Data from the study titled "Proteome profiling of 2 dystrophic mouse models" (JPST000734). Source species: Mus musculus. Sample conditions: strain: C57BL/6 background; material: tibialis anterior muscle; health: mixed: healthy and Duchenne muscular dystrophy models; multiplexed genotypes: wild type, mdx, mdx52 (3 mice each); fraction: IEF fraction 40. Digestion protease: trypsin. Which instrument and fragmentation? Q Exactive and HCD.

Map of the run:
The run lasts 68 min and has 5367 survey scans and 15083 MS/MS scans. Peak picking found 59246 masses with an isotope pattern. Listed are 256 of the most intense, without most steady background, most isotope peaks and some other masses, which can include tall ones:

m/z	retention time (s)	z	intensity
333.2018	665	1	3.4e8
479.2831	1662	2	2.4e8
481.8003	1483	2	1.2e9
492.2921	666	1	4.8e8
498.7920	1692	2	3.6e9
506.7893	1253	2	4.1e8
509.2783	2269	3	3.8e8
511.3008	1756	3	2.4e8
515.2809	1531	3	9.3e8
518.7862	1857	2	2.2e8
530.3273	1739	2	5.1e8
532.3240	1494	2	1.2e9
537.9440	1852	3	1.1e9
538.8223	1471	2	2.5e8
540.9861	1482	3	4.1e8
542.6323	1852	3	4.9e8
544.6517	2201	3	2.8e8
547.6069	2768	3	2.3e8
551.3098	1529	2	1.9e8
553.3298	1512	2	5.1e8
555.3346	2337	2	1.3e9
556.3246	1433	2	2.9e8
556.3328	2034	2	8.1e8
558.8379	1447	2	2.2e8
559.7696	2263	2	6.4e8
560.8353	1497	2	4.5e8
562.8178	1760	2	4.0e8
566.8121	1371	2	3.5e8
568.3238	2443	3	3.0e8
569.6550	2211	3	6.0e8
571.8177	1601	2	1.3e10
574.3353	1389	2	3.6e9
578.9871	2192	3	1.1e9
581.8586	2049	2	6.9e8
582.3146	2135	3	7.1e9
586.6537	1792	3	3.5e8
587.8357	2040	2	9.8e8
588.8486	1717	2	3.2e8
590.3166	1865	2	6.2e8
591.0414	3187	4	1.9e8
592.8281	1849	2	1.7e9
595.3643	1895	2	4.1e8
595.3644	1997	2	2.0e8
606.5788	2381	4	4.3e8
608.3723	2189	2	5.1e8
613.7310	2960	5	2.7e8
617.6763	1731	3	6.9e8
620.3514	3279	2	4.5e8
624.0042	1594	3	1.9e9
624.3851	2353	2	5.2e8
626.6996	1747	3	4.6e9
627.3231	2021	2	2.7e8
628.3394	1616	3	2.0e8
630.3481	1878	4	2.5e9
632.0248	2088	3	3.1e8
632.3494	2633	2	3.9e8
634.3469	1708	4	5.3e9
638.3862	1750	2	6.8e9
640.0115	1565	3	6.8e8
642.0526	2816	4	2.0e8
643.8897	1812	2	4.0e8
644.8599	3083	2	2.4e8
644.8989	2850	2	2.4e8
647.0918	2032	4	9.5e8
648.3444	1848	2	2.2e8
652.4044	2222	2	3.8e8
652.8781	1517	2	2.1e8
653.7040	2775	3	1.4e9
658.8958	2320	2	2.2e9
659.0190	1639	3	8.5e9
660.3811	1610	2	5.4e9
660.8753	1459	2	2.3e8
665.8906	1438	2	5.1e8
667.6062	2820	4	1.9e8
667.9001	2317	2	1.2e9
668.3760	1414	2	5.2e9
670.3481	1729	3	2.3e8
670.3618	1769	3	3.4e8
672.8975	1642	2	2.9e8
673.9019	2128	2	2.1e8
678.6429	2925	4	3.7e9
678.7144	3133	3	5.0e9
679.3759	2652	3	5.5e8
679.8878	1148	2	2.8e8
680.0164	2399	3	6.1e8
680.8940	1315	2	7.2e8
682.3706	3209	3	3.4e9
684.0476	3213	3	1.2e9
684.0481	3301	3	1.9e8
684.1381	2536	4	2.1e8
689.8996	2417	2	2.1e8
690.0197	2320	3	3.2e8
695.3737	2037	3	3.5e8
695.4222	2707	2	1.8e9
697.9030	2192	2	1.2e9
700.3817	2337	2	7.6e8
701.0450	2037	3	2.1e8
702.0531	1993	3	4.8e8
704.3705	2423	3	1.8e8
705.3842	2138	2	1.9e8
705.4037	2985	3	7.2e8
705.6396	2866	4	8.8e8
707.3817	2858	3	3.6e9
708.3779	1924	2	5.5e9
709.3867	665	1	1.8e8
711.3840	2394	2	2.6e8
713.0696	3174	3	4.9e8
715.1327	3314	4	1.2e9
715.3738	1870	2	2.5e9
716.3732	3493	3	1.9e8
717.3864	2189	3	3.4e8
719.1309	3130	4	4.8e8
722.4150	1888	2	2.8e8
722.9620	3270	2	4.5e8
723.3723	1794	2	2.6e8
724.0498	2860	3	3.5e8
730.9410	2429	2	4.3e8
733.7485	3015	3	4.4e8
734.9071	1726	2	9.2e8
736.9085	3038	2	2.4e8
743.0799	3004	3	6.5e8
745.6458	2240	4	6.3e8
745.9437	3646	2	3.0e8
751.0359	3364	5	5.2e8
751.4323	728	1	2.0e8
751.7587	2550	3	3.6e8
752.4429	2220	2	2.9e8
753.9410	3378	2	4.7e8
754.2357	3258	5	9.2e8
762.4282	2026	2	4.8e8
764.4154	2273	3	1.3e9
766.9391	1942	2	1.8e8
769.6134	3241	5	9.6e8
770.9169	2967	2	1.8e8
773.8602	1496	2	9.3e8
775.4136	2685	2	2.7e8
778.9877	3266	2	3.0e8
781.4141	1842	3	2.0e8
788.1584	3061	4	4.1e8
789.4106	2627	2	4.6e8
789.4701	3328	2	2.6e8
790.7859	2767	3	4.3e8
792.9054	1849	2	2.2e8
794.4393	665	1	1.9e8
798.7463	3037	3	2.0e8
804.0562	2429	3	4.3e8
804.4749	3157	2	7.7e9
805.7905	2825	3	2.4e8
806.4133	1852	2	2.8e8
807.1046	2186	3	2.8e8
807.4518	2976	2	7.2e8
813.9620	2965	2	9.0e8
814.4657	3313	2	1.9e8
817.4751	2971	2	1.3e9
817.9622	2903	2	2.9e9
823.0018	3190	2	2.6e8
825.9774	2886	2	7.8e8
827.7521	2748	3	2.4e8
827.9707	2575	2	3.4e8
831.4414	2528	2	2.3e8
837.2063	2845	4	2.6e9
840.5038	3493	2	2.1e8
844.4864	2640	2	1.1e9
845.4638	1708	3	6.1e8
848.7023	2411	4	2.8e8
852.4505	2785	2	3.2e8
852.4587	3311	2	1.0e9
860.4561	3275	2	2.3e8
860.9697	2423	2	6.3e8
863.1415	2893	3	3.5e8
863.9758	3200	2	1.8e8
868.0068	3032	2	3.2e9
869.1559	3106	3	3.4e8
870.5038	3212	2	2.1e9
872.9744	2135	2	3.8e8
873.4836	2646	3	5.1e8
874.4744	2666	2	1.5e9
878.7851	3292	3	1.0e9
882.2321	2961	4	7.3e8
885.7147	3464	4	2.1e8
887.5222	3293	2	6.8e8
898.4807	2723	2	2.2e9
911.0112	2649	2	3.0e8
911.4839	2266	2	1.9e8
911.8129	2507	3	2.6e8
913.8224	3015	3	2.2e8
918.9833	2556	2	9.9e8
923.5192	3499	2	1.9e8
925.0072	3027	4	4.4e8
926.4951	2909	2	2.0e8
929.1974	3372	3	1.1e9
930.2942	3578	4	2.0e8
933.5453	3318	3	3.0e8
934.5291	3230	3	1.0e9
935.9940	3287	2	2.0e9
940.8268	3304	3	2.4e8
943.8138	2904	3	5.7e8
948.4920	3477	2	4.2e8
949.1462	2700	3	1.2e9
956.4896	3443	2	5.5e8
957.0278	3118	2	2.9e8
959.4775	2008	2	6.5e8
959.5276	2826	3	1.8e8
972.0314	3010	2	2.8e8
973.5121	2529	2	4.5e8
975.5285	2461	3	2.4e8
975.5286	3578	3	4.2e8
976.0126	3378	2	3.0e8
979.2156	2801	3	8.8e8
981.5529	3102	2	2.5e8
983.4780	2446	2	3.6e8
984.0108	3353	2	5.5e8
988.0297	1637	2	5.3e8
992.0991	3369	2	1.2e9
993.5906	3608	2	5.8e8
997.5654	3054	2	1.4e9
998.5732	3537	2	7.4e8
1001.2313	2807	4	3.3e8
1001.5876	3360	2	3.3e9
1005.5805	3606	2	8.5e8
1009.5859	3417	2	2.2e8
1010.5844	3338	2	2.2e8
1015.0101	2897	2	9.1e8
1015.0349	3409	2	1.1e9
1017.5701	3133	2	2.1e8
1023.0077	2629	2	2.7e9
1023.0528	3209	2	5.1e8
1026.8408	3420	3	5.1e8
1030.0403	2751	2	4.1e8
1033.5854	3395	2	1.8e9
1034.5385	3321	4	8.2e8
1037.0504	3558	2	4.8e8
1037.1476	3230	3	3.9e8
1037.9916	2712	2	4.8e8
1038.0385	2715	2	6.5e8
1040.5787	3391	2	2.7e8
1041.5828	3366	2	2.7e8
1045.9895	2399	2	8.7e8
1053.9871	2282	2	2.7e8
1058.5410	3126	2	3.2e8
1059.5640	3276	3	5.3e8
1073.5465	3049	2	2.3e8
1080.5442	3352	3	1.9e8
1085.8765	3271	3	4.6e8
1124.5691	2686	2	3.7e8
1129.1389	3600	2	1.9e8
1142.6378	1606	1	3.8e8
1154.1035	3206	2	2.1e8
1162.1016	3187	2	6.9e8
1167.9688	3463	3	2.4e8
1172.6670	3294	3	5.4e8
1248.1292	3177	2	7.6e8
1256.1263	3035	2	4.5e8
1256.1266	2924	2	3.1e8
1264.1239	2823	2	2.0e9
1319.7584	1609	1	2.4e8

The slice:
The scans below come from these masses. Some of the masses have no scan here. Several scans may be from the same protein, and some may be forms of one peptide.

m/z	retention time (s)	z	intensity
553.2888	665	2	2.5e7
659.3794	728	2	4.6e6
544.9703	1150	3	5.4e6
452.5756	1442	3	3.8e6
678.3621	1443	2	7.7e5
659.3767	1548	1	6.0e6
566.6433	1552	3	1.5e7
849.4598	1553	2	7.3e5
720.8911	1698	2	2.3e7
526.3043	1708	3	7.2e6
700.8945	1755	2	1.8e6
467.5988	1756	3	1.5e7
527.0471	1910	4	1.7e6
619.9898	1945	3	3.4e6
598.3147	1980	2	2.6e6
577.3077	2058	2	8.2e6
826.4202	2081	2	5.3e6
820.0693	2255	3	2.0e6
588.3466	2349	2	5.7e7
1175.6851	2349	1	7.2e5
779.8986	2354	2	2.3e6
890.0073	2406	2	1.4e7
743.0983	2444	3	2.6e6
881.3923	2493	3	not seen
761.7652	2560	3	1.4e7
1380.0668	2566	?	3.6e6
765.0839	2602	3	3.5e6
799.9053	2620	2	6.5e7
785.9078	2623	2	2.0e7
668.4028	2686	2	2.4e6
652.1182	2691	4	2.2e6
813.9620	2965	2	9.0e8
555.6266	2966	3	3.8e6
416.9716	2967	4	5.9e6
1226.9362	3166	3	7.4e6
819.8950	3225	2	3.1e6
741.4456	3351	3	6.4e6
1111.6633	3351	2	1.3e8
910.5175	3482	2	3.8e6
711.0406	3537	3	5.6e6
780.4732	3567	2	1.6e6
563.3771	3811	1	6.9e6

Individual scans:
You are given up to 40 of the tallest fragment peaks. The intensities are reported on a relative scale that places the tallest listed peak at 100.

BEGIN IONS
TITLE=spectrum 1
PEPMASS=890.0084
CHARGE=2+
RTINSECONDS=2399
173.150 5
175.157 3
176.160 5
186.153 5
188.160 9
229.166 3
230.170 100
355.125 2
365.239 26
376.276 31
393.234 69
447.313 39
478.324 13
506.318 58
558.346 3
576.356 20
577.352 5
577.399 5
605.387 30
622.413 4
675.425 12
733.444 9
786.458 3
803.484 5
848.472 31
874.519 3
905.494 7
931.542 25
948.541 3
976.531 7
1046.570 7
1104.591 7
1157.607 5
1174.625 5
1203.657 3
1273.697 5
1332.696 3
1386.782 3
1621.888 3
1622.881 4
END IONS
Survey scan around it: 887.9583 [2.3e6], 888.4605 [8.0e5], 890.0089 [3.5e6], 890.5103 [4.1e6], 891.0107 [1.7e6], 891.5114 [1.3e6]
First choice: (+229.16)-YLVQDGAQVEAK(+229.16)
Match confidence: 99%
Peak annotations: 230.17: tag ion; 365.24: a1; 376.28: y1; 393.23: b1; 447.31: y2; 478.32: a2; 506.32: b2; 558.35: y3-H2O; 576.36: y3; 605.39: b3; 675.43: y4; 733.44: b4; 786.46: y5-NH3; 803.48: y5; 848.47: b5; 874.52: y6; 905.49: b6; 931.54: y7; 948.54: a7; 976.53: b7; 1046.57: y8; 1104.59: b8; 1157.61: y9-NH3; 1174.63: y9; 1203.66: b9; 1273.70: y10; 1332.70: b10; 1386.78: y11

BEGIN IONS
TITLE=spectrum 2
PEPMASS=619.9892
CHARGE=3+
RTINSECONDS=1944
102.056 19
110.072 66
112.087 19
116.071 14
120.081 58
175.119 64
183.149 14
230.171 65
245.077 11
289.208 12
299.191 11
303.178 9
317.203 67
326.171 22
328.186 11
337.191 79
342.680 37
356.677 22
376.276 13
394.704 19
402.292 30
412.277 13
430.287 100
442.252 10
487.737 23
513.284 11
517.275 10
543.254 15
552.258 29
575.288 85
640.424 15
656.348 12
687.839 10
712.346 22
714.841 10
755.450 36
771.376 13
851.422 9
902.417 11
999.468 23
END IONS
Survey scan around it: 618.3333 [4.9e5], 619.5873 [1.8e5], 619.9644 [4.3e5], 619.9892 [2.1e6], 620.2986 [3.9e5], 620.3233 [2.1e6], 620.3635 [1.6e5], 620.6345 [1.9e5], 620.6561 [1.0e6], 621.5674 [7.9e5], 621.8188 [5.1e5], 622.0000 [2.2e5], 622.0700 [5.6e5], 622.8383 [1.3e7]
First choice: (+229.16)-SIPLDEGEDE(+14.02)AQRR
Match confidence: 90%
Peak annotations: 102.06: imm E; 112.09: imm R-NH3; 175.12: y1; 230.17: tag ion; 245.08: int. DE; 289.21: a1; 317.20: b1; 326.17: int. PLD; 328.19: y5-H2O++; 337.19: y5++; 394.70: y6++; 402.29: a2; 412.28: b2-H2O; 430.29: b2; 442.25: y3-NH3; 487.74: y8++; 543.25: y9-H2O++; 552.26: y9++; 640.42: b4; 656.35: y5-NH3; 714.84: y12++; 755.45: b5; 771.38: y13++

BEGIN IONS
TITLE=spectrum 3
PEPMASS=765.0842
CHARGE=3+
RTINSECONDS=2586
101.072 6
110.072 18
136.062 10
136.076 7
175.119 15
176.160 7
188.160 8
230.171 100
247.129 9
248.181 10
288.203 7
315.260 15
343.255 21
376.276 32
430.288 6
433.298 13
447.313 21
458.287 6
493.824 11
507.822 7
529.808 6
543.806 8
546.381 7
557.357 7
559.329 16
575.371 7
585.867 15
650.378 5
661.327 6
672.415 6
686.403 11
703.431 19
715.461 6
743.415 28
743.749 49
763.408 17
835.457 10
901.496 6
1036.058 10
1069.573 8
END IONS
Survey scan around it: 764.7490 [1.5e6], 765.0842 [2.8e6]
First choice: (+229.16)-ISELREELQM(+15.99)DQQAK(+229.16) picked at isotope +1
Match confidence: 99%
Peak annotations: 101.07: imm Q; 230.17: tag ion; 315.26: a1; 343.26: b1; 376.28: y1; 430.29: b2; 447.31: y2; 543.81: b7++; 559.33: b3; 575.37: y3; 672.42: b4; 686.40: y4-NH3; 703.43: y4; 743.42: parent-CH4SO+++; 743.75: parent-CH4SO+++ 13C; 901.50: y6-CH4SO; 1069.57: b7-NH3

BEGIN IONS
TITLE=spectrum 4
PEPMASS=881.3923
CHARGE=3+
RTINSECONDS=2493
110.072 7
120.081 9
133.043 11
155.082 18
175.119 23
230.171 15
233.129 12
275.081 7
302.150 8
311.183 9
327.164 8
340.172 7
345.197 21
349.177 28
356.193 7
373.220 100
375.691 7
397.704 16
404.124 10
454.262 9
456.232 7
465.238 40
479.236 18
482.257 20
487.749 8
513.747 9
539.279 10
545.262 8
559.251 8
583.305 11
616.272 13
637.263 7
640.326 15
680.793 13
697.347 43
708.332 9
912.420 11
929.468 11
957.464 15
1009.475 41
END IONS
First choice: (+229.16)-DHTGGPYC(+57.02)NEC(+57.02)LPGFYGDPTR
Match confidence: 99%
Peak annotations: 110.07: imm H; 120.08: imm F; 133.04: imm C(cam); 155.08: int. GP; 175.12: y1; 230.17: tag ion; 275.08: int. C(+57.02)N; 302.15: int. PGF; 340.17: b5-H2O++; 345.20: b1; 349.18: b5++; 356.19: y3-NH3; 373.22: y3; 397.70: b6++; 404.12: int. C(+57.02)NE; 454.26: a2; 479.24: b7++; 482.26: b2; 559.25: b8++; 583.31: b3; 616.27: b9++; 637.26: int. PGFYGD; 640.33: b4; 680.79: b10++; 697.35: b5; 708.33: y6; 912.42: y8; 929.47: a7; 957.46: b7; 1009.48: y9

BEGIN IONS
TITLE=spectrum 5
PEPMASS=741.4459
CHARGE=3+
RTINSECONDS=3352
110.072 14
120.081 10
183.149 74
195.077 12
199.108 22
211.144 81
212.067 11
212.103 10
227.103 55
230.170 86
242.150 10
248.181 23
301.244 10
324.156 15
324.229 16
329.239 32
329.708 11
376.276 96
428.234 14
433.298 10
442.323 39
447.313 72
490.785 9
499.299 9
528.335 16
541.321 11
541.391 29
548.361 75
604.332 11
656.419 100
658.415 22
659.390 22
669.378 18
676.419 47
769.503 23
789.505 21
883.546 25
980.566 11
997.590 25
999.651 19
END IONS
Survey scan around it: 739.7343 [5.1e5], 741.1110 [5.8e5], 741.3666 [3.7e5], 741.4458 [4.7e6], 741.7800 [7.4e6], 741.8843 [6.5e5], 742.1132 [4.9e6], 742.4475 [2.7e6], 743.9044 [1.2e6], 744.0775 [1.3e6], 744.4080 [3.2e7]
First choice: (+229.16)-VLVDINNPEPLIQTAK(+229.16)
Match confidence: 99%
Peak annotations: 183.15: int. PL-CO; 199.11: int. PE-CO; 211.14: int. PL; 212.10: int. NP; 227.10: int. PE; 230.17: tag ion; 242.15: int. IQ; 301.24: a1; 324.16: int. PEP; 324.23: int. PLI; 329.24: b1; 329.71: y4-H2O++; 376.28: y1; 442.32: b2; 447.31: y2; 541.39: b3; 548.36: y3; 656.42: b4; 658.42: y4-H2O; 659.39: y4-NH3; 676.42: y4; 769.50: b5; 789.51: y5; 883.55: b6; 980.57: b7-NH3; 997.59: b7

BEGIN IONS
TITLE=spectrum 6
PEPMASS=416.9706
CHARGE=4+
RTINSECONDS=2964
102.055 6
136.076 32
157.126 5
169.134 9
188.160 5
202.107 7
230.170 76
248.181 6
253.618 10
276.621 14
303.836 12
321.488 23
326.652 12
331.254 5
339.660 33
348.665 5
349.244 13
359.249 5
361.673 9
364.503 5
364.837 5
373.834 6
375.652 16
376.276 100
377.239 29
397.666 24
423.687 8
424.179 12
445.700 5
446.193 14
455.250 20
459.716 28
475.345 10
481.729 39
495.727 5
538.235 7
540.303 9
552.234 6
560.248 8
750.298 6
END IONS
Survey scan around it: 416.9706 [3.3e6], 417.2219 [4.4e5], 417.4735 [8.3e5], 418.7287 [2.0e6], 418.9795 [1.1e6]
First choice: (+229.16)-FYTDPVEAVK(+229.16) with a calcium ion in place of two protons (+37.947 Da); the site is not settled
Match confidence: 90%
Peak annotations: 136.08: imm Y; 230.17: tag ion; 349.24: a1; 359.25: y1-NH3; 376.28: y1; 377.24: b1; 455.25: y6++; 475.35: y2; 540.30: b2

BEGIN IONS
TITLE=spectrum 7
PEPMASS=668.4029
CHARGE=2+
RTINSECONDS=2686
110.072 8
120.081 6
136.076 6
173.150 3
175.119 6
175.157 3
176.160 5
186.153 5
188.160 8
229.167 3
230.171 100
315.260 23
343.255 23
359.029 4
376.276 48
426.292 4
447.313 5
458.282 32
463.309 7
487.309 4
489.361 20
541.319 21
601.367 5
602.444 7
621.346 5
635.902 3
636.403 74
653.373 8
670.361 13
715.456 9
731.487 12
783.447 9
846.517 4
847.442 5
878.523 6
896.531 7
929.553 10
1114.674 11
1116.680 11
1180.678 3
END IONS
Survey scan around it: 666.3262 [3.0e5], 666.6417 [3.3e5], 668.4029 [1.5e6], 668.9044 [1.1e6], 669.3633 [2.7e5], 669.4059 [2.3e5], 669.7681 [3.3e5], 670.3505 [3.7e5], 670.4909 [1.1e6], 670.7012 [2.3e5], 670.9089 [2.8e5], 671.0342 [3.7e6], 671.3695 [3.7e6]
First choice: (+229.16)-LM(+15.99)DEILK(+229.16)
Match confidence: 99%
Peak annotations: 230.17: tag ion; 315.26: a1; 343.26: b1; 376.28: y1; 426.29: b2-CH4SO; 489.36: y2; 541.32: b3-CH4SO; 602.44: y3; 636.40: parent-CH4SO++; 670.36: b4-CH4SO; 731.49: y4; 783.45: b5-CH4SO; 846.52: y5; 847.44: b5; 896.53: b6-CH4SO; 929.55: y6-CH4SO

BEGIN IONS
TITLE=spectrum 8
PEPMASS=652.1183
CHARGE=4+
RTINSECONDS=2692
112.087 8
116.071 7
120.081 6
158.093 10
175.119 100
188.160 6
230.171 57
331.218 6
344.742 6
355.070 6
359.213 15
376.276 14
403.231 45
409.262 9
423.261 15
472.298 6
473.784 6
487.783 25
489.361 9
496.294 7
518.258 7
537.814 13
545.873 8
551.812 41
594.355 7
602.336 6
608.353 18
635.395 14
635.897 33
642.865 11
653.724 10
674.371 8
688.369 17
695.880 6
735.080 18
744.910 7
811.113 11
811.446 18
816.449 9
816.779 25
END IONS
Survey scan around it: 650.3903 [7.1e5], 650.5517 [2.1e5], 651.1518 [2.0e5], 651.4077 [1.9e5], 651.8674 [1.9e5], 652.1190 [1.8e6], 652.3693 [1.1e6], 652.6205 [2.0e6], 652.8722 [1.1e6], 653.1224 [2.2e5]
First choice: (+229.16)-EK(+229.16)EEQIC(+57.02)LLK(+229.16)EDLDR
Match confidence: 99%
Peak annotations: 112.09: imm R-NH3; 158.09: y1-NH3; 175.12: y1; 230.17: tag ion; 331.22: a1; 359.21: b1; 403.23: y3; 423.26: b3++; 487.78: b4++; 518.26: y4; 551.81: b5++; 602.34: int. K(+229.16)ED; 608.35: b6++; 653.72: b10+++; 688.37: b7++; 695.88: y9++; 735.08: b12+++; 744.91: b8++; 811.11: b14+++; 811.45: b14+++ 13C; 816.45: y11++

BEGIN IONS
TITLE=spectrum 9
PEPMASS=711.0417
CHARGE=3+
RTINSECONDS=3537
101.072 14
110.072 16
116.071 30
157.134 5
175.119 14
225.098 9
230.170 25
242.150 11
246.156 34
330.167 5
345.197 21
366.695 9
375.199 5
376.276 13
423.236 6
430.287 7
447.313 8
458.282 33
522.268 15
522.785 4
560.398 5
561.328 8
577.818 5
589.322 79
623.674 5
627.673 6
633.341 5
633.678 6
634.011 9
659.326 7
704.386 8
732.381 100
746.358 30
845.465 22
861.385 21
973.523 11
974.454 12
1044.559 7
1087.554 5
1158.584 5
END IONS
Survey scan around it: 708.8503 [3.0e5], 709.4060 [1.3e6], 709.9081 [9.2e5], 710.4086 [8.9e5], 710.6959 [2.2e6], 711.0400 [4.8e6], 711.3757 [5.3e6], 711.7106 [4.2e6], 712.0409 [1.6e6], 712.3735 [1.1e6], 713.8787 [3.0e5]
First choice: (+229.16)-DLME(+14.02)LQALIDSHFEAR
Match confidence: 90%
Peak annotations: 101.07: imm Q; 110.07: imm H; 175.12: y1; 225.10: int. SH; 230.17: tag ion; 242.15: int. LQ; 246.16: y2; 330.17: y5++; 345.20: b1; 375.20: y3; 430.29: a2; 458.28: b2; 522.27: y4; 561.33: a3; 589.32: b3; 659.33: y5; 704.39: a4; 732.38: b4; 746.36: y6; 845.47: b5; 861.39: y7; 973.52: b6; 1044.56: b7; 1087.55: y9; 1158.58: y10

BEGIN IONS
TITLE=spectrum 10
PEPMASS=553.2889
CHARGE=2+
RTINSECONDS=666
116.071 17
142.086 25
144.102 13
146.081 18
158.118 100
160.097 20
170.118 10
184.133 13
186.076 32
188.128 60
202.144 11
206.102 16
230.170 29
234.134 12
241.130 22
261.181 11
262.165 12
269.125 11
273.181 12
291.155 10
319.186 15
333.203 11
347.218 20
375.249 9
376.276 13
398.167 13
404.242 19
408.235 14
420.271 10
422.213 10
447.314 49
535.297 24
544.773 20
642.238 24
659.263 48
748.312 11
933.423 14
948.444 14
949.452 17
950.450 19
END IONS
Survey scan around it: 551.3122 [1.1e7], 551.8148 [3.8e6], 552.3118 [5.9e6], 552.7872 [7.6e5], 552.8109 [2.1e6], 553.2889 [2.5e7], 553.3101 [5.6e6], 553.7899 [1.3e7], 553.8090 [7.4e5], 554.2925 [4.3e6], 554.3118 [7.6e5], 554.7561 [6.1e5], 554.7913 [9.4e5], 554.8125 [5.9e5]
First choice: REEEDAK(+229.16)
Match confidence: 90%
Peak annotations: 230.17: tag ion; 269.13: b2-NH3; 376.28: y1; 398.17: b3-NH3; 447.31: y2; 544.77: parent-NH3++; 642.24: b5-NH3; 659.26: b5; 949.45: y6; 950.45: y6 13C

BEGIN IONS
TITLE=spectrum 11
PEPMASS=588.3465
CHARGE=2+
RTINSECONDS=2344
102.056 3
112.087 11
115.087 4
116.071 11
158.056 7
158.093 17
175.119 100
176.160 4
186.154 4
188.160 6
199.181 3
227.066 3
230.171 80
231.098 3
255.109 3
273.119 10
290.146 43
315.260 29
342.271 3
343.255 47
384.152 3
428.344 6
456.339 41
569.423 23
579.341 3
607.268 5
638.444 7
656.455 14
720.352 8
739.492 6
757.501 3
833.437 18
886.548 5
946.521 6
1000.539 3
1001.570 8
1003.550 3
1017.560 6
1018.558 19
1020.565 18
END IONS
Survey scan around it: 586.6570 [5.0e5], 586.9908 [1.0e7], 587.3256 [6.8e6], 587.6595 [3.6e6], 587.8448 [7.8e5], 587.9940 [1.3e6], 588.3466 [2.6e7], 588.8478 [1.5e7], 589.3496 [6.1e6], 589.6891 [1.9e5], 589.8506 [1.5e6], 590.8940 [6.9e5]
First choice: (+229.16)-IILSTEDR
Match confidence: 99%
Peak annotations: 102.06: imm E; 112.09: imm R-NH3; 158.09: y1-NH3; 175.12: y1; 230.17: tag ion; 231.10: int. TE; 273.12: y2-NH3; 290.15: y2; 315.26: a1; 343.26: b1; 428.34: a2; 456.34: b2; 569.42: b3; 579.34: parent-H2O++; 607.27: y5; 638.44: b4-H2O; 656.46: b4; 720.35: y6; 739.49: b5-H2O; 757.50: b5; 833.44: y7; 886.55: b6; 1001.57: b7

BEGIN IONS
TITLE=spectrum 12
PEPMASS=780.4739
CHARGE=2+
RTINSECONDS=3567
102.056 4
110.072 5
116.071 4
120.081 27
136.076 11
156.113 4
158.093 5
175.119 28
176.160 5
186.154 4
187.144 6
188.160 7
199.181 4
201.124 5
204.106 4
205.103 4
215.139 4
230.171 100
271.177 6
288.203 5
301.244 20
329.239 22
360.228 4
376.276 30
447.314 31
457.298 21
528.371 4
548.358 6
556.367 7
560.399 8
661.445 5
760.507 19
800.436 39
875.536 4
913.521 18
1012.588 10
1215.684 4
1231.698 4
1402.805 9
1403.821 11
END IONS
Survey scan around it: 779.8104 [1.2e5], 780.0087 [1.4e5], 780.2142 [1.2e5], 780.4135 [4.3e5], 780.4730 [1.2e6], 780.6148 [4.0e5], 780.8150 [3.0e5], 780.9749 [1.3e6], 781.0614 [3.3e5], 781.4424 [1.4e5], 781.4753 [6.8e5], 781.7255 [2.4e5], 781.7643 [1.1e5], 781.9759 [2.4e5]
First choice: (+229.16)-VQVEDIVFLIR
Match confidence: 99%
Peak annotations: 102.06: imm E; 120.08: imm F; 158.09: y1-NH3; 175.12: y1; 230.17: tag ion; 271.18: y2-NH3; 288.20: y2; 301.24: a1; 329.24: b1; 360.23: int. IVF; 457.30: b2; 528.37: a3; 548.36: y4; 556.37: b3; 760.51: y6; 800.44: b5; 875.54: y7; 913.52: b6; 1012.59: b7; 1231.70: y10

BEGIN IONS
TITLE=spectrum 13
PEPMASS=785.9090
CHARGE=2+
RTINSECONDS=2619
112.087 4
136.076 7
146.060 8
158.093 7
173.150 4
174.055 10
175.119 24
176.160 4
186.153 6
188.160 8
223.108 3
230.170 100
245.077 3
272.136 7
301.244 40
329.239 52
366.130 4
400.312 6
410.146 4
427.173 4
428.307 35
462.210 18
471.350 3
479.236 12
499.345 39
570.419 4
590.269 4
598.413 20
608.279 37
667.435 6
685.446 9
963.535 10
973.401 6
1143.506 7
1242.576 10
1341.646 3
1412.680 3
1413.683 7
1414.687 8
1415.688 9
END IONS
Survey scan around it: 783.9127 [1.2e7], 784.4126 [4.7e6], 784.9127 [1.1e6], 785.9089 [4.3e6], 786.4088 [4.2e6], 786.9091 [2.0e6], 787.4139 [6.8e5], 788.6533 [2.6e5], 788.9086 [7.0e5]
First choice: (+229.16)-VVAVSYDEW(+3.99)NR
Match confidence: 90%
Peak annotations: 112.09: imm R-NH3; 136.08: imm Y; 158.09: y1-NH3; 175.12: y1; 230.17: tag ion; 245.08: int. DE; 272.14: y2-NH3; 301.24: a1; 329.24: b1; 366.13: int. SYD; 400.31: a2; 428.31: b2; 462.21: y3-NH3; 471.35: a3; 479.24: y3; 499.35: b3; 570.42: a4; 590.27: y4-H2O; 598.41: b4; 608.28: y4; 667.44: b5-H2O; 685.45: b5; 963.54: b7; 973.40: y7; 1143.51: y9; 1242.58: y10

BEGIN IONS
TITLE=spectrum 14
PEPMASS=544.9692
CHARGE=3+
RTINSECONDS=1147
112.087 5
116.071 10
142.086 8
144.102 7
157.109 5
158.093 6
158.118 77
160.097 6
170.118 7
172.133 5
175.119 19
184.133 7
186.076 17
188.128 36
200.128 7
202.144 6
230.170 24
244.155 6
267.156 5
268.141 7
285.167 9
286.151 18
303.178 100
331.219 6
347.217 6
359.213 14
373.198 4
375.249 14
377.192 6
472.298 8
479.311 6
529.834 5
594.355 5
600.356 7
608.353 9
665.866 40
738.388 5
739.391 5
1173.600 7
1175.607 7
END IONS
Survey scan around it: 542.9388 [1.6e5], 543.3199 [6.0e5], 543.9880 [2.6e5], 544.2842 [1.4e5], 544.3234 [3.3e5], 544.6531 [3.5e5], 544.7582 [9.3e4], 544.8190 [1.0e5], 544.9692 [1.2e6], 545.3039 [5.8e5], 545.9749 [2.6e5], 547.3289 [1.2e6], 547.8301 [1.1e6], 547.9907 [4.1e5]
First choice: (+229.16)-ELQK(+229.16)EEDQR
Match confidence: 99%
Peak annotations: 112.09: imm R-NH3; 157.11: y1-H2O; 158.09: y1-NH3; 175.12: y1; 230.17: tag ion; 285.17: y2-H2O; 286.15: y2-NH3; 303.18: y2; 331.22: a1; 359.21: b1; 472.30: b2; 479.31: b4++; 600.36: b3; 608.35: b6++; 665.87: b7++

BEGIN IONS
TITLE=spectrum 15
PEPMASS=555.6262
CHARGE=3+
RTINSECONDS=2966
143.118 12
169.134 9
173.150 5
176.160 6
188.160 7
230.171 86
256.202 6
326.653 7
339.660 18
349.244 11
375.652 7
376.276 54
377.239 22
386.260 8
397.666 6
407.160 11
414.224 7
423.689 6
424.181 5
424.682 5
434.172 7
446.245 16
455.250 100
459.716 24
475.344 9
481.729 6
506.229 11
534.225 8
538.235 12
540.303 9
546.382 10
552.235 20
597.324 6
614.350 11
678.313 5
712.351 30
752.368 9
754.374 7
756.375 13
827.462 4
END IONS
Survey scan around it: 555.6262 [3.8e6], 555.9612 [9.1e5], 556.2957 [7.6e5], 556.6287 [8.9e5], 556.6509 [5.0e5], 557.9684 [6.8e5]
Same neutral mass as scan 6, in a different charge state and at about the same time. Recurring here: scan 6's b1, b2, y1, y2 and y6++.
First choice: (+229.16)-FYTDPVEAVK(+229.16), carrying a calcium ion in place of two protons (+37.947 Da) at an undetermined site
Match confidence: 90%
Peak annotations: 230.17: tag ion; 349.24: a1; 376.28: y1; 377.24: b1; 446.25: y6-H2O++; 455.25: y6++; 475.34: y2; 534.23: int. PVE(+37.95)AV; 540.30: b2; 546.38: y3; 756.38: b4

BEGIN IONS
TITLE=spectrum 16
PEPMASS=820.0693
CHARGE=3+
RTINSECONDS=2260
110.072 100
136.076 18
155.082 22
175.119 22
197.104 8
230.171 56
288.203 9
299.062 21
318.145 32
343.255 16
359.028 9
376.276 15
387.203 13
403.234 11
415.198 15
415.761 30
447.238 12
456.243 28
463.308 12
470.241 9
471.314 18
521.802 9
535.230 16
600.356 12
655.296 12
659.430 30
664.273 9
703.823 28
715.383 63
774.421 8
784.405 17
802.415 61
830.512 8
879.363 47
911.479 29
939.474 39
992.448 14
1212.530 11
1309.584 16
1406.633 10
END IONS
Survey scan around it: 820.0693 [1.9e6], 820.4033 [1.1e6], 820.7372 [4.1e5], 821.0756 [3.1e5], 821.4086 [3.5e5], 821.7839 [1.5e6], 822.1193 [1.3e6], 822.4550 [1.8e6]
First choice: (+229.16)-LQEDSHIPPGYISQEAC(+57.02)ER
Match confidence: 99%
Peak annotations: 110.07: imm H; 136.08: imm Y; 155.08: int. PG; 175.12: y1; 230.17: tag ion; 318.15: int. PGY; 343.26: b1; 415.20: int. PPGY; 470.24: b6++; 471.31: b2; 535.23: y4; 600.36: b3; 655.30: y11++; 664.27: y5; 703.82: y12++; 715.38: b4; 774.42: a5; 784.41: b5-H2O; 802.42: b5; 879.36: y7; 911.48: a6; 939.47: b6; 992.45: y8; 1212.53: y10; 1309.58: y11; 1406.63: y12

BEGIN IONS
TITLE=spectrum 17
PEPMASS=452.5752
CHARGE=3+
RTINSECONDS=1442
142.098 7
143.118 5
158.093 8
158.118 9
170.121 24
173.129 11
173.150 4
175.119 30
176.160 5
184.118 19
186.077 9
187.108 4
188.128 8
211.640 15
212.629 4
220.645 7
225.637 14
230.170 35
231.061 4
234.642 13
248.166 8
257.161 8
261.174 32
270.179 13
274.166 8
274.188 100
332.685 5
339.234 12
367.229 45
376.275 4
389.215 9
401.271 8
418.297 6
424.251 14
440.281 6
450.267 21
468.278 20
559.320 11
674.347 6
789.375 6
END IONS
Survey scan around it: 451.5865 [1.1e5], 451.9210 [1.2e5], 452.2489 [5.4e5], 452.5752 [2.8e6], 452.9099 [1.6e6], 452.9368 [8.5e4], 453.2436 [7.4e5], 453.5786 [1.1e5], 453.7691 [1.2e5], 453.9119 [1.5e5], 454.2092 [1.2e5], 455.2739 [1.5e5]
First choice: (+229.16)-HTVDDGLDVR
Match confidence: 99%
Peak annotations: 158.09: y1-NH3; 175.12: y1; 184.12: b1++; 225.64: b2-H2O++; 230.17: tag ion; 231.06: int. DD; 234.64: b2++; 257.16: y2-NH3; 274.19: y2; 332.69: b4-H2O++; 339.23: a1; 367.23: b1; 389.22: y3; 440.28: a2; 450.27: b2-H2O; 468.28: b2; 559.32: y5; 674.35: y6; 789.38: y7

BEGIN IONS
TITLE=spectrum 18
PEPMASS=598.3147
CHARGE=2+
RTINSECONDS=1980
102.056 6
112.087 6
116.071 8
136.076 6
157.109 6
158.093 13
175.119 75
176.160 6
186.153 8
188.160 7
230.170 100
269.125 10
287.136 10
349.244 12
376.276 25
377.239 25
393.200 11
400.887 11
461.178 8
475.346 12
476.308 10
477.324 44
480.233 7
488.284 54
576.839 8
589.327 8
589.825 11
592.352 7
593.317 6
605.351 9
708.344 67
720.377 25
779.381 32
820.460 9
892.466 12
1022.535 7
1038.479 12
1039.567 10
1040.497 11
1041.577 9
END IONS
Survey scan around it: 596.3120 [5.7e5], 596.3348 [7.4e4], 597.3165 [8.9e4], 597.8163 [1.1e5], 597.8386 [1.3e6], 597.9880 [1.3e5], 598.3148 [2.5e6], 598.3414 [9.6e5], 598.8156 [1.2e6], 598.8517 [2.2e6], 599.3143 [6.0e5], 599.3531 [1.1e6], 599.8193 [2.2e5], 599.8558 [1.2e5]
First choice: (+229.16)-M(+31.99)SLDAIER
Match confidence: 90%
Peak annotations: 102.06: imm E; 112.09: imm R-NH3; 157.11: y1-H2O; 158.09: y1-NH3; 175.12: y1; 230.17: tag ion; 287.14: y2-NH3; 393.20: b1; 480.23: b2; 488.28: y4; 593.32: b3; 708.34: b4; 779.38: b5; 892.47: b6

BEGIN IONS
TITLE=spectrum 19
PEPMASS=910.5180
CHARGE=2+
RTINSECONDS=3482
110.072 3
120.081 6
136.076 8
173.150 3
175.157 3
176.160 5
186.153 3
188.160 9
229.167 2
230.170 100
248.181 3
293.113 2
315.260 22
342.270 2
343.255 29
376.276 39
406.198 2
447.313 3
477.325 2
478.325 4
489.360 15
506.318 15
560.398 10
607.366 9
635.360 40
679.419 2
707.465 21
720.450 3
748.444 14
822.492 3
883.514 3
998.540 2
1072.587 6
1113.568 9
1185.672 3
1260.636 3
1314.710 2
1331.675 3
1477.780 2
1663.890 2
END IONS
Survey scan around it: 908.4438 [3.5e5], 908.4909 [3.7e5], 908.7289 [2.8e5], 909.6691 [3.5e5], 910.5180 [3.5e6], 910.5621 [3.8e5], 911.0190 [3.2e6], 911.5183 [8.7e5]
First choice: (+229.16)-IYEIYSDFALK(+229.16)
Match confidence: 99%
Peak annotations: 120.08: imm F; 136.08: imm Y; 230.17: tag ion; 293.11: int. YE; 315.26: a1; 343.26: b1; 376.28: y1; 406.20: int. YEI; 478.33: a2; 489.36: y2; 506.32: b2; 560.40: y3; 607.37: a3; 635.36: b3; 707.47: y4; 720.45: a4; 748.44: b4; 822.49: y5; 998.54: b6; 1072.59: y7; 1113.57: b7; 1185.67: y8; 1260.64: b8; 1314.71: y9; 1331.68: b9; 1477.78: y10

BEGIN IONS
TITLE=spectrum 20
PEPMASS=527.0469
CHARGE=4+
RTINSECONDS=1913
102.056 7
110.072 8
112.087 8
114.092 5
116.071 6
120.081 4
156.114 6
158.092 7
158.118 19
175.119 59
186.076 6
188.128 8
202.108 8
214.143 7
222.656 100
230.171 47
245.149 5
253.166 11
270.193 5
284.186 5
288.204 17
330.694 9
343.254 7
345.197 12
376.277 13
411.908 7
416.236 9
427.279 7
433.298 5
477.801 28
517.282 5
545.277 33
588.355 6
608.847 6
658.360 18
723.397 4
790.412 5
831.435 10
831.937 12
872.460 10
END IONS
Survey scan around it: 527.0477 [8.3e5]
First choice: (+229.16)-DAELVDK(+229.16)SETDLRR
Match confidence: 99%
Peak annotations: 102.06: imm E; 112.09: imm R-NH3; 158.09: y1-NH3; 175.12: y1; 214.14: y3-NH3++; 222.66: y3++; 230.17: tag ion; 270.19: int. LR; 330.69: y5++; 345.20: b1; 411.91: y8+++; 416.24: b2; 427.28: y3-NH3; 517.28: a3; 545.28: b3; 608.85: y8-NH3++; 658.36: b4; 723.40: b9++; 831.44: b11++; 831.94: b11++ 13C; 872.46: b6

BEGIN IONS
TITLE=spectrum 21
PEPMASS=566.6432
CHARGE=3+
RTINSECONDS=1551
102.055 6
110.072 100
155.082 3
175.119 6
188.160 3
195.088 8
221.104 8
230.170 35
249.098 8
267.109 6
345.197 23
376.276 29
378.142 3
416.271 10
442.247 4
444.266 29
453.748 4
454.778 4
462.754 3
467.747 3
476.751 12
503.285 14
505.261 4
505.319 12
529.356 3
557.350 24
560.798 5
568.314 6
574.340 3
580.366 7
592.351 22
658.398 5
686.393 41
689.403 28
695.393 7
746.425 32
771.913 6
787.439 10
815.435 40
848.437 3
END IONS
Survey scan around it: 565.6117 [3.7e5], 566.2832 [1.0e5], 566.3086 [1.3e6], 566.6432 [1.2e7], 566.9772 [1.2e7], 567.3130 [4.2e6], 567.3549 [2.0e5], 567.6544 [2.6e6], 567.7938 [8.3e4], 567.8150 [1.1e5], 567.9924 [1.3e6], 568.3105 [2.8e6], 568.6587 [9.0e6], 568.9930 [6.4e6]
First choice: (+229.16)-DVIEEHGPSEK(+229.16)
Match confidence: 99%
Peak annotations: 102.06: imm E; 110.07: imm H; 155.08: int. GP; 195.09: int. HG; 230.17: tag ion; 249.10: int. EH-H2O; 267.11: int. EH; 345.20: b1; 376.28: y1; 416.27: a2; 442.25: y6++; 444.27: b2; 467.75: b6-H2O++; 476.75: b6++; 505.26: b7++; 505.32: y2; 529.36: a3; 557.35: b3; 574.34: y3-H2O; 592.35: y3; 658.40: a4; 686.39: b4; 689.40: y4; 746.43: y5; 787.44: a5; 815.44: b5

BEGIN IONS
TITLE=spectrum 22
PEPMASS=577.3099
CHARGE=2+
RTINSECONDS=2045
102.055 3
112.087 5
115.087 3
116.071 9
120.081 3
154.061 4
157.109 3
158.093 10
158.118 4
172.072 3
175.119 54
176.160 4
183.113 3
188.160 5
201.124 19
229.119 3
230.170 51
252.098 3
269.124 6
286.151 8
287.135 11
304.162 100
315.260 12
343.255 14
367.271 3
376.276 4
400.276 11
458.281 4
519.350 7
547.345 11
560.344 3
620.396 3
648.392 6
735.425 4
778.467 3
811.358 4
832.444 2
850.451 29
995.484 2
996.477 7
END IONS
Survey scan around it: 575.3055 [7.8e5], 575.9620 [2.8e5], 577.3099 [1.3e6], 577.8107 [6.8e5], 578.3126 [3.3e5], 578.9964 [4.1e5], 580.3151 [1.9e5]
First choice: (+229.16)-LGALLDER + a calcium ion in place of two protons (+37.947 Da) (site open)
Match confidence: 90%
Peak annotations: 102.06: imm E; 112.09: imm R-NH3; 157.11: y1-H2O; 158.09: y1-NH3; 175.12: y1; 230.17: tag ion; 286.15: y2-H2O; 287.14: y2-NH3; 304.16: y2; 315.26: a1; 343.26: b1; 400.28: b2; 811.36: y7; 832.44: b6-H2O; 850.45: b6

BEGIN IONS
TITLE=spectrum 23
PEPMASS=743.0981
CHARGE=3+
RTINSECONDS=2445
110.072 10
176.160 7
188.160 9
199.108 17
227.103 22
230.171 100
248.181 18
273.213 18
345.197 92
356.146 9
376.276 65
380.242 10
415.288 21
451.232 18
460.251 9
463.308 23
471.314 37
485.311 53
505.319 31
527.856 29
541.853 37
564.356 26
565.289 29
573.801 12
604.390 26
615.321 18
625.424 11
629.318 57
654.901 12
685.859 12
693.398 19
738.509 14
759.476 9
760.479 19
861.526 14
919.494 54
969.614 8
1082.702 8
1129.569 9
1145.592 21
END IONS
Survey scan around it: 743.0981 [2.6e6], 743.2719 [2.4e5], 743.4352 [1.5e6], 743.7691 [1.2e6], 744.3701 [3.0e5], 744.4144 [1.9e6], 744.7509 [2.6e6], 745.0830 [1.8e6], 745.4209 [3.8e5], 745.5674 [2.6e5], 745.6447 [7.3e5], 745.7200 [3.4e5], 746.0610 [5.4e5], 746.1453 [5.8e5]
First choice: (+229.16)-DGK(+229.16)PLLPEPEETSK(+229.16)
Match confidence: 99%
Peak annotations: 199.11: int. PE-CO; 227.10: int. PE; 230.17: tag ion; 345.20: b1; 356.15: int. EPE; 376.28: y1; 380.24: b3++; 415.29: int. GK(+229.16); 460.25: y6++; 463.31: y2; 485.31: b5++; 541.85: b6++; 564.36: y3; 625.42: int. GK(+229.16)PL; 654.90: b8++; 693.40: y4; 759.48: b3; 919.49: y6; 969.61: b5; 1082.70: b6; 1145.59: y8

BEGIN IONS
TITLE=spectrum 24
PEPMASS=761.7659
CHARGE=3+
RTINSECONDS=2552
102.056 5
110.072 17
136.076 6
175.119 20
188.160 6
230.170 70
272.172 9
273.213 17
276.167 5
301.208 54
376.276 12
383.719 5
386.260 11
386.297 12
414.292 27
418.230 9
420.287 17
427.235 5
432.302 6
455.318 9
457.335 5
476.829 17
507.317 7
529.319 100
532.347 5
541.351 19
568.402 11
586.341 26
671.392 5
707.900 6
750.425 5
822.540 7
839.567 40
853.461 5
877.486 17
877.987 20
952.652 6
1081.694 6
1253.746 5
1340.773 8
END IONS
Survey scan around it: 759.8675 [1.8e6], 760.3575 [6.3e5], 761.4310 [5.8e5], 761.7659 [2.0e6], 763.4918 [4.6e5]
First choice: (+229.16)-AIN(+0.98)GPTSASGDEIPK(+229.16)LPR picked at isotope +1
Match confidence: 90%
Peak annotations: 102.06: imm E; 175.12: y1; 230.17: tag ion; 272.17: y2; 273.21: a1; 301.21: b1; 386.30: a2; 414.29: b2; 420.29: y5++; 455.32: int. PK(+229.16); 476.83: y6++; 529.32: b3; 532.35: y7-H2O++; 541.35: y7++; 568.40: int. IPK(+229.16); 586.34: b4; 822.54: y5-NH3; 839.57: y5; 853.46: b7-H2O; 877.49: y15++; 877.99: y15++ 13C; 952.65: y6; 1081.69: y7; 1253.75: y9; 1340.77: y10

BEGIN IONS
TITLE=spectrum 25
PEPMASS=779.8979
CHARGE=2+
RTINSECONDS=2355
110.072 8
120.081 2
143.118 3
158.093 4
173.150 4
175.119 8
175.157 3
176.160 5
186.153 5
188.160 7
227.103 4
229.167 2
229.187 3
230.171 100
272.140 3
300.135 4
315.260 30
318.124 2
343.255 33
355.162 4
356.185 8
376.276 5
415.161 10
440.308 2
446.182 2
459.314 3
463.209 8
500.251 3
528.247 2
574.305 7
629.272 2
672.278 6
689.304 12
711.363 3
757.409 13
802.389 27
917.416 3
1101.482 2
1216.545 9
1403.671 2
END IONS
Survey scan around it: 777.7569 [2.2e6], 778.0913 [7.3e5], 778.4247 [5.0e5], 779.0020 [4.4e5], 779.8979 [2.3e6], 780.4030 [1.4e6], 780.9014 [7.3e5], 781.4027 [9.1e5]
First choice: (+229.16)-LPW(+15.99)DIPEQC(+57.02)R
Match confidence: 75%
Peak annotations: 158.09: y1-NH3; 175.12: y1; 227.10: int. PE; 230.17: tag ion; 272.14: int. PW(+15.99)-CO; 300.14: int. PW(+15.99); 315.26: a1; 318.12: y2-NH3; 343.26: b1; 355.16: int. PEQ; 415.16: int. PW(+15.99)D; 440.31: b2; 446.18: y3-NH3; 463.21: y3; 528.25: int. PW(+15.99)DI; 672.28: y5-NH3; 689.30: y5; 757.41: b4; 802.39: y6; 917.42: y7; 1101.48: y8-H2O; 1216.55: y9

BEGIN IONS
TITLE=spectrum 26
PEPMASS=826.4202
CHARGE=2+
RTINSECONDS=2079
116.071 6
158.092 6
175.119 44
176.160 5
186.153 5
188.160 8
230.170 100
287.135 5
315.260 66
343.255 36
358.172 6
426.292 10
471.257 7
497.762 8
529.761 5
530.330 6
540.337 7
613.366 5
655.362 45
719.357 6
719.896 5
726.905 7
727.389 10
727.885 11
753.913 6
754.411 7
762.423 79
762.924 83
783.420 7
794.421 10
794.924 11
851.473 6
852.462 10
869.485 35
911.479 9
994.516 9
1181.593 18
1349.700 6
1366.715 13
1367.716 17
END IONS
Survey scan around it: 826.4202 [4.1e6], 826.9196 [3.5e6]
First choice: (+229.16)-IM(+15.99)NDQQM(+15.99)LLER
Match confidence: 90%
Peak annotations: 158.09: y1-NH3; 175.12: y1; 230.17: tag ion; 287.14: y2-NH3; 315.26: a1; 343.26: b1; 426.29: b2-CH4SO; 530.33: y4; 540.34: b3-CH4SO; 613.37: y5-CH4SO; 655.36: b4-CH4SO; 719.36: b4; 783.42: b5-CH4SO; 794.42: parent-CH4SO++; 794.92: parent-CH4SO++ 13C; 869.49: y7-CH4SO; 911.48: b6-CH4SO

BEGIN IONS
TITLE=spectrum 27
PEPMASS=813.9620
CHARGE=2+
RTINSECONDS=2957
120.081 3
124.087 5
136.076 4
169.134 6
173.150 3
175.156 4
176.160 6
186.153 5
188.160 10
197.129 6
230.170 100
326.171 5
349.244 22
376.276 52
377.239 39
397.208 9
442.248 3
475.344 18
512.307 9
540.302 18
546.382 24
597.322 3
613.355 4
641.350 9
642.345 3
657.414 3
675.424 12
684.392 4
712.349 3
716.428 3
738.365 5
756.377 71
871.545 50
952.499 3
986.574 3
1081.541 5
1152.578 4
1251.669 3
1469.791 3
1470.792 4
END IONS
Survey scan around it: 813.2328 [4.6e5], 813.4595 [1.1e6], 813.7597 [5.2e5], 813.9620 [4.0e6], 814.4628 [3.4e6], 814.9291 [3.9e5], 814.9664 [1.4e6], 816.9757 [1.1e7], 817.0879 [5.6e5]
Relative to scan 6, this peptide measures about 37.94 Da lighter. Shared peaks include scan 6's b1, b2, y1 and y2.
First choice: (+229.16)-FYTDPVEAVK(+229.16)
Match confidence: 99%
Peak annotations: 120.08: imm F; 136.08: imm Y; 169.13: int. PV-CO; 197.13: int. PV; 230.17: tag ion; 326.17: int. PVE; 349.24: a1; 376.28: y1; 377.24: b1; 397.21: int. PVEA; 475.34: y2; 512.31: a2; 540.30: b2; 546.38: y3; 613.36: a3; 641.35: b3; 657.41: y4-H2O; 675.42: y4; 738.37: b4-H2O; 756.38: b4; 871.55: y6; 952.50: b6; 986.57: y7; 1081.54: b7; 1152.58: b8

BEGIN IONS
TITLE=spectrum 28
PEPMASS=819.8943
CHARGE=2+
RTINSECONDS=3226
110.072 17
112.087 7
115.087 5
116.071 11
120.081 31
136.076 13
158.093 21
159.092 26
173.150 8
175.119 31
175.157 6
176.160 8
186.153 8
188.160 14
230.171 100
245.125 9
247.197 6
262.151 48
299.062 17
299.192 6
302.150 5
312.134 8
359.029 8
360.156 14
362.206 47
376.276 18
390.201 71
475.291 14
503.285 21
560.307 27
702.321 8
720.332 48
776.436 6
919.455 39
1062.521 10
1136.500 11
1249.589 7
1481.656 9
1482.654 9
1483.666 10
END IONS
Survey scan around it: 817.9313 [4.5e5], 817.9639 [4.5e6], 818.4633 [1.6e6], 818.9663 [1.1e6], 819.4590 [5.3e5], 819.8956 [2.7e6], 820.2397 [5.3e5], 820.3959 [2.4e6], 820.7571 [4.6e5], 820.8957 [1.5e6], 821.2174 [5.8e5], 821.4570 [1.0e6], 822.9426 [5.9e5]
First choice: (+229.16)-C(+57.02)LGPFDE(+14.02)WESR
Match confidence: 85%
Competing matches: (+229.16)-C(+57.02)LGPFDEWE(+14.02)SR (5%)
The site of the modification is ambiguous.
Peak annotations under the best match: 112.09: imm R-NH3; 120.08: imm F; 158.09: y1-NH3; 159.09: imm W; 175.12: y1; 230.17: tag ion; 245.13: y2-NH3; 262.15: y2; 302.15: int. GPF; 360.16: int. PFD; 362.21: a1; 390.20: b1; 475.29: a2; 503.29: b2; 560.31: b3; 702.32: y5-H2O; 720.33: y5; 919.46: b6; 1062.52: b7; 1136.50: y9; 1249.59: y10

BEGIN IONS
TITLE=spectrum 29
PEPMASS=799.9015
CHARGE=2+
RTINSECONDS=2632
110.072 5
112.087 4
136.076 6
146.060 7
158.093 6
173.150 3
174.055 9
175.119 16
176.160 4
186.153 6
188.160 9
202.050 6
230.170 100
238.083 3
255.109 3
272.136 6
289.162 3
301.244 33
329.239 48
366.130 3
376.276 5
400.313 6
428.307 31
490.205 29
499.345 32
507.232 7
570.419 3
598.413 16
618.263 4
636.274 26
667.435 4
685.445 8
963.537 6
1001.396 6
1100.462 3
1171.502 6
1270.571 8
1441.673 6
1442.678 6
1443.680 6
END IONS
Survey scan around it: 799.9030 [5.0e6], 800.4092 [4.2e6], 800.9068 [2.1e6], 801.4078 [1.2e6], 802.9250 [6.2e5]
Against scan 13, the neutral mass is about 27.99 Da heavier. The peaks in common include scan 13's b1, b2, b3, b4, b5, b7 and y1. Moved by the same mass: that scan's y3 to 507.23, y4 to 636.27, y7 to 1001.40, y9 to 1171.50, y10 to 1270.57.
First choice: (+229.16)-VVAVSYDEW(+31.99)NR
Match confidence: 90%
Peak annotations: 112.09: imm R-NH3; 136.08: imm Y; 158.09: y1-NH3; 175.12: y1; 230.17: tag ion; 272.14: y2-NH3; 289.16: y2; 301.24: a1; 329.24: b1; 366.13: int. SYD; 400.31: a2; 428.31: b2; 490.21: y3-NH3; 499.35: b3; 507.23: y3; 570.42: a4; 598.41: b4; 618.26: y4-H2O; 636.27: y4; 667.44: b5-H2O; 685.45: b5; 963.54: b7; 1001.40: y7; 1100.46: y8; 1171.50: y9; 1270.57: y10

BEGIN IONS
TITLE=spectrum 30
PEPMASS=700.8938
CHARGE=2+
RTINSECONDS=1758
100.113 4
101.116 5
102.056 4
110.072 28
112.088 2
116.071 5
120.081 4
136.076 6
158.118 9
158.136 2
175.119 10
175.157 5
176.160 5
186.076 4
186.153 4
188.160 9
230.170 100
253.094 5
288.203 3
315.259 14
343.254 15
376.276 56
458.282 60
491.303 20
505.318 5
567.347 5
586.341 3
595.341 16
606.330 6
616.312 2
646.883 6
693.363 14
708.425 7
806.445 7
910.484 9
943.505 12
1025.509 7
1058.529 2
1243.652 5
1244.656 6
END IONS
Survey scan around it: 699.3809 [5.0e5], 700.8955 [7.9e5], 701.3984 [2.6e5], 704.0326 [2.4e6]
First choice: (+229.16)-IDHLSDDK(+229.16)
Match confidence: 99%
Peak annotations: 110.07: imm H; 230.17: tag ion; 253.09: int. DH; 315.26: a1; 343.25: b1; 376.28: y1; 458.28: b2; 491.30: y2; 567.35: a3; 595.34: b3; 606.33: y3; 693.36: y4; 708.43: b4; 806.45: y5; 910.48: b6; 943.51: y6; 1025.51: b7; 1058.53: y7

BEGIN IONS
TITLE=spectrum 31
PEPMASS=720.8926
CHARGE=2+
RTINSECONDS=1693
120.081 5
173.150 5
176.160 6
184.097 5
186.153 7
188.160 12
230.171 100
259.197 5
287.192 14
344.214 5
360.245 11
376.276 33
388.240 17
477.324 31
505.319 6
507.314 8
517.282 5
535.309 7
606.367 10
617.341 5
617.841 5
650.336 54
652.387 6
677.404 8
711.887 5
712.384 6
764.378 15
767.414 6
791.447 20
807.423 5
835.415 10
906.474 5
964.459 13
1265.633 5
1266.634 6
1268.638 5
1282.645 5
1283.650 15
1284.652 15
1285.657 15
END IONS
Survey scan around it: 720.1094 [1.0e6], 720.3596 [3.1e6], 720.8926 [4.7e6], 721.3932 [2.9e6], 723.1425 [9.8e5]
First choice: (+229.16)-GTFDNAETK(+229.16)
Match confidence: 99%
Peak annotations: 120.08: imm F; 230.17: tag ion; 259.20: a1; 287.19: b1; 360.25: a2; 376.28: y1; 388.24: b2; 477.32: y2; 507.31: a3; 535.31: b3; 606.37: y3; 650.34: b4; 677.40: y4; 711.89: parent-H2O++; 712.38: parent-NH3++; 764.38: b5; 791.45: y5; 807.42: a6; 835.42: b6; 906.47: y6; 964.46: b7

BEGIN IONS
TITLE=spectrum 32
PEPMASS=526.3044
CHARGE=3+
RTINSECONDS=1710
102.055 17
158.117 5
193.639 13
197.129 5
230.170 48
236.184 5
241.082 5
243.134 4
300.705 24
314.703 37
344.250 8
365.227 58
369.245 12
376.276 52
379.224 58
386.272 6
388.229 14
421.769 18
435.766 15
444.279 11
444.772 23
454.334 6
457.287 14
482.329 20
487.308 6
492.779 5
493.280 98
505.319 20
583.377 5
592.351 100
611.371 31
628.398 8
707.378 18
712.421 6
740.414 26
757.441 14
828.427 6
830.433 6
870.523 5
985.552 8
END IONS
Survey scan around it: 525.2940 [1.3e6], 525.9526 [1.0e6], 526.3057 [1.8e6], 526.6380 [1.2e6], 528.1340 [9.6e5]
First choice: (+229.16)-RLEELN(+0.98)SEK(+229.16)
Match confidence: 99%
Peak annotations: 102.06: imm E; 193.64: b1++; 230.17: tag ion; 243.13: int. LE; 314.70: b3++; 376.28: y1; 379.22: b4++; 386.27: b1; 435.77: b5++; 482.33: b2-NH3; 487.31: y2-H2O; 493.28: b6++; 505.32: y2; 592.35: y3; 611.37: b3-NH3; 628.40: b3; 707.38: y4; 740.41: b4-NH3; 757.44: b4; 870.52: b5; 985.55: b6

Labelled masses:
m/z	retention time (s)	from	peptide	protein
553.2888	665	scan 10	REEEDAK(+229.16)	Tnnt3
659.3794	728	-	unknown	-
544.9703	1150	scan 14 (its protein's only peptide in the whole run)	(+229.16)-ELQK(+229.16)EEDQR	Trip10 (rests on one peptide)
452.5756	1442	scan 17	(+229.16)-HTVDDGLDVR	Cand2
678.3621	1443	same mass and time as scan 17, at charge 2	(+229.16)-HTVDDGLDVR	Cand2
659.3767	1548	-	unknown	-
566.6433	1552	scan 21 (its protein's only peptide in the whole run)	(+229.16)-DVIEEHGPSEK(+229.16)	Fxr1 (rests on one peptide)
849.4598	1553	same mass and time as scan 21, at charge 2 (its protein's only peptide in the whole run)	(+229.16)-DVIEEHGPSEK(+229.16)	Fxr1 (rests on one peptide)
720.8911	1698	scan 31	(+229.16)-GTFDNAETK(+229.16)	Dync1h1
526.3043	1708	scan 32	(+229.16)-RLEELN(+0.98)SEK(+229.16)	Agl
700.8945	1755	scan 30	(+229.16)-IDHLSDDK(+229.16)	Tnnt3
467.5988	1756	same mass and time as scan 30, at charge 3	(+229.16)-IDHLSDDK(+229.16)	Tnnt3
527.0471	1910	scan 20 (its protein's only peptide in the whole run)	(+229.16)-DAELVDK(+229.16)SETDLRR	Chd1 (rests on one peptide)
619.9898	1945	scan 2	(+229.16)-SIPLDEGEDE(+14.02)AQRR	Dync1h1
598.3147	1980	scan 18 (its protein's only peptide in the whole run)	(+229.16)-M(+31.99)SLDAIER	Cpt1b (rests on one peptide)
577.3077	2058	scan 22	(+229.16)-LGALLDER with a calcium ion in place of two protons (+37.947 Da); the site is not settled	Golga4
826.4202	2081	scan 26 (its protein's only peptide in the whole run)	(+229.16)-IM(+15.99)NDQQM(+15.99)LLER	Naalad2 (rests on one peptide)
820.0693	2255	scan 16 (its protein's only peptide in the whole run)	(+229.16)-LQEDSHIPPGYISQEAC(+57.02)ER	Triobp (rests on one peptide)
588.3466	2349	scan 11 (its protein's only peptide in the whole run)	(+229.16)-IILSTEDR	Lbr (rests on one peptide)
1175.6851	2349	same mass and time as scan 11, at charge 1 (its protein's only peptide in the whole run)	(+229.16)-IILSTEDR	Lbr (rests on one peptide)
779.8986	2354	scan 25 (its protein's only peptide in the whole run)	(+229.16)-LPW(+15.99)DIPEQC(+57.02)R (uncertain)	Cpt1b, if the peptide is right (rests on one peptide)
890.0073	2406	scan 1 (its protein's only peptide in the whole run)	(+229.16)-YLVQDGAQVEAK(+229.16)	Ank3 (rests on one peptide)
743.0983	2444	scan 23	(+229.16)-DGK(+229.16)PLLPEPEETSK(+229.16)	Cast
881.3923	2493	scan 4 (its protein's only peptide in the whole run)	(+229.16)-DHTGGPYC(+57.02)NEC(+57.02)LPGFYGDPTR	Lama2 (rests on one peptide)
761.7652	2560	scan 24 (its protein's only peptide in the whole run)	(+229.16)-AIN(+0.98)GPTSASGDEIPK(+229.16)LPR picked at isotope +1	Fxr1 (rests on one peptide)
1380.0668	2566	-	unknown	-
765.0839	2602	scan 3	(+229.16)-ISELREELQM(+15.99)DQQAK(+229.16) picked at isotope +1	Golga4
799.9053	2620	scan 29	(+229.16)-VVAVSYDEW(+31.99)NR	Agl
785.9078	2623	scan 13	(+229.16)-VVAVSYDEW(+3.99)NR	Agl
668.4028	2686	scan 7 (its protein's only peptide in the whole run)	(+229.16)-LM(+15.99)DEILK(+229.16)	Nus1 (rests on one peptide)
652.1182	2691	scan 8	(+229.16)-EK(+229.16)EEQIC(+57.02)LLK(+229.16)EDLDR	Golga4
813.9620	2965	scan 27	(+229.16)-FYTDPVEAVK(+229.16)	Oxct1
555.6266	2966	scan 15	(+229.16)-FYTDPVEAVK(+229.16), carrying a calcium ion in place of two protons (+37.947 Da) at an undetermined site	Oxct1
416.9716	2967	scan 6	(+229.16)-FYTDPVEAVK(+229.16) with a calcium ion in place of two protons (+37.947 Da) (unlocalised)	Oxct1
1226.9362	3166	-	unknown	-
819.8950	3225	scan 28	(+229.16)-C(+57.02)LGPFDE(+14.02)WESR (site uncertain)	Agl
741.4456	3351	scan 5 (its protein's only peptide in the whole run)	(+229.16)-VLVDINNPEPLIQTAK(+229.16)	Cct5 (rests on one peptide)
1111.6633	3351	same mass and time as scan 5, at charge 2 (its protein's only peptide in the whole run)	(+229.16)-VLVDINNPEPLIQTAK(+229.16)	Cct5 (rests on one peptide)
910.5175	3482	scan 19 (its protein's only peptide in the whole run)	(+229.16)-IYEIYSDFALK(+229.16)	Trappc4 (rests on one peptide)
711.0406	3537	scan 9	(+229.16)-DLME(+14.02)LQALIDSHFEAR	Tnnt3
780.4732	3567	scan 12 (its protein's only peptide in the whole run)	(+229.16)-VQVEDIVFLIR	Taf13 (rests on one peptide)
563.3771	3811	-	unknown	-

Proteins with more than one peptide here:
- Scans 2 and 31: 2 peptides of Cytoplasmic dynein 1 heavy chain 1 (Dync1h1, Q9JHU4). These scans cover residues 1089-1097 and 2382-2395 of its 4644 residues.
- Scans 3, 8 and 22: 3 peptides of Golgin subfamily A member 4 (Golga4, Q91VW5). These scans cover residues 210-224, 781-788 and 1491-1505 of its 2238 residues.
- Scans 9, 10 and 30: 3 peptides of Troponin T, fast skeletal muscle (Tnnt3, Q9QZ47). These scans cover residues 81-96, 142-148 and 202-209 of its 272 residues.
- Scans 13, 28, 29 and 32: 3 peptides of Glycogen debranching enzyme (Agl, F8VPN4). These scans cover residues 136-146, 377-385 and 1319-1329 of its 1532 residues.
- Scans 21 and 24: 2 peptides of RNA-binding protein FXR1 (Fxr1, Q61584). These scans cover residues 624-652 of its 677 residues.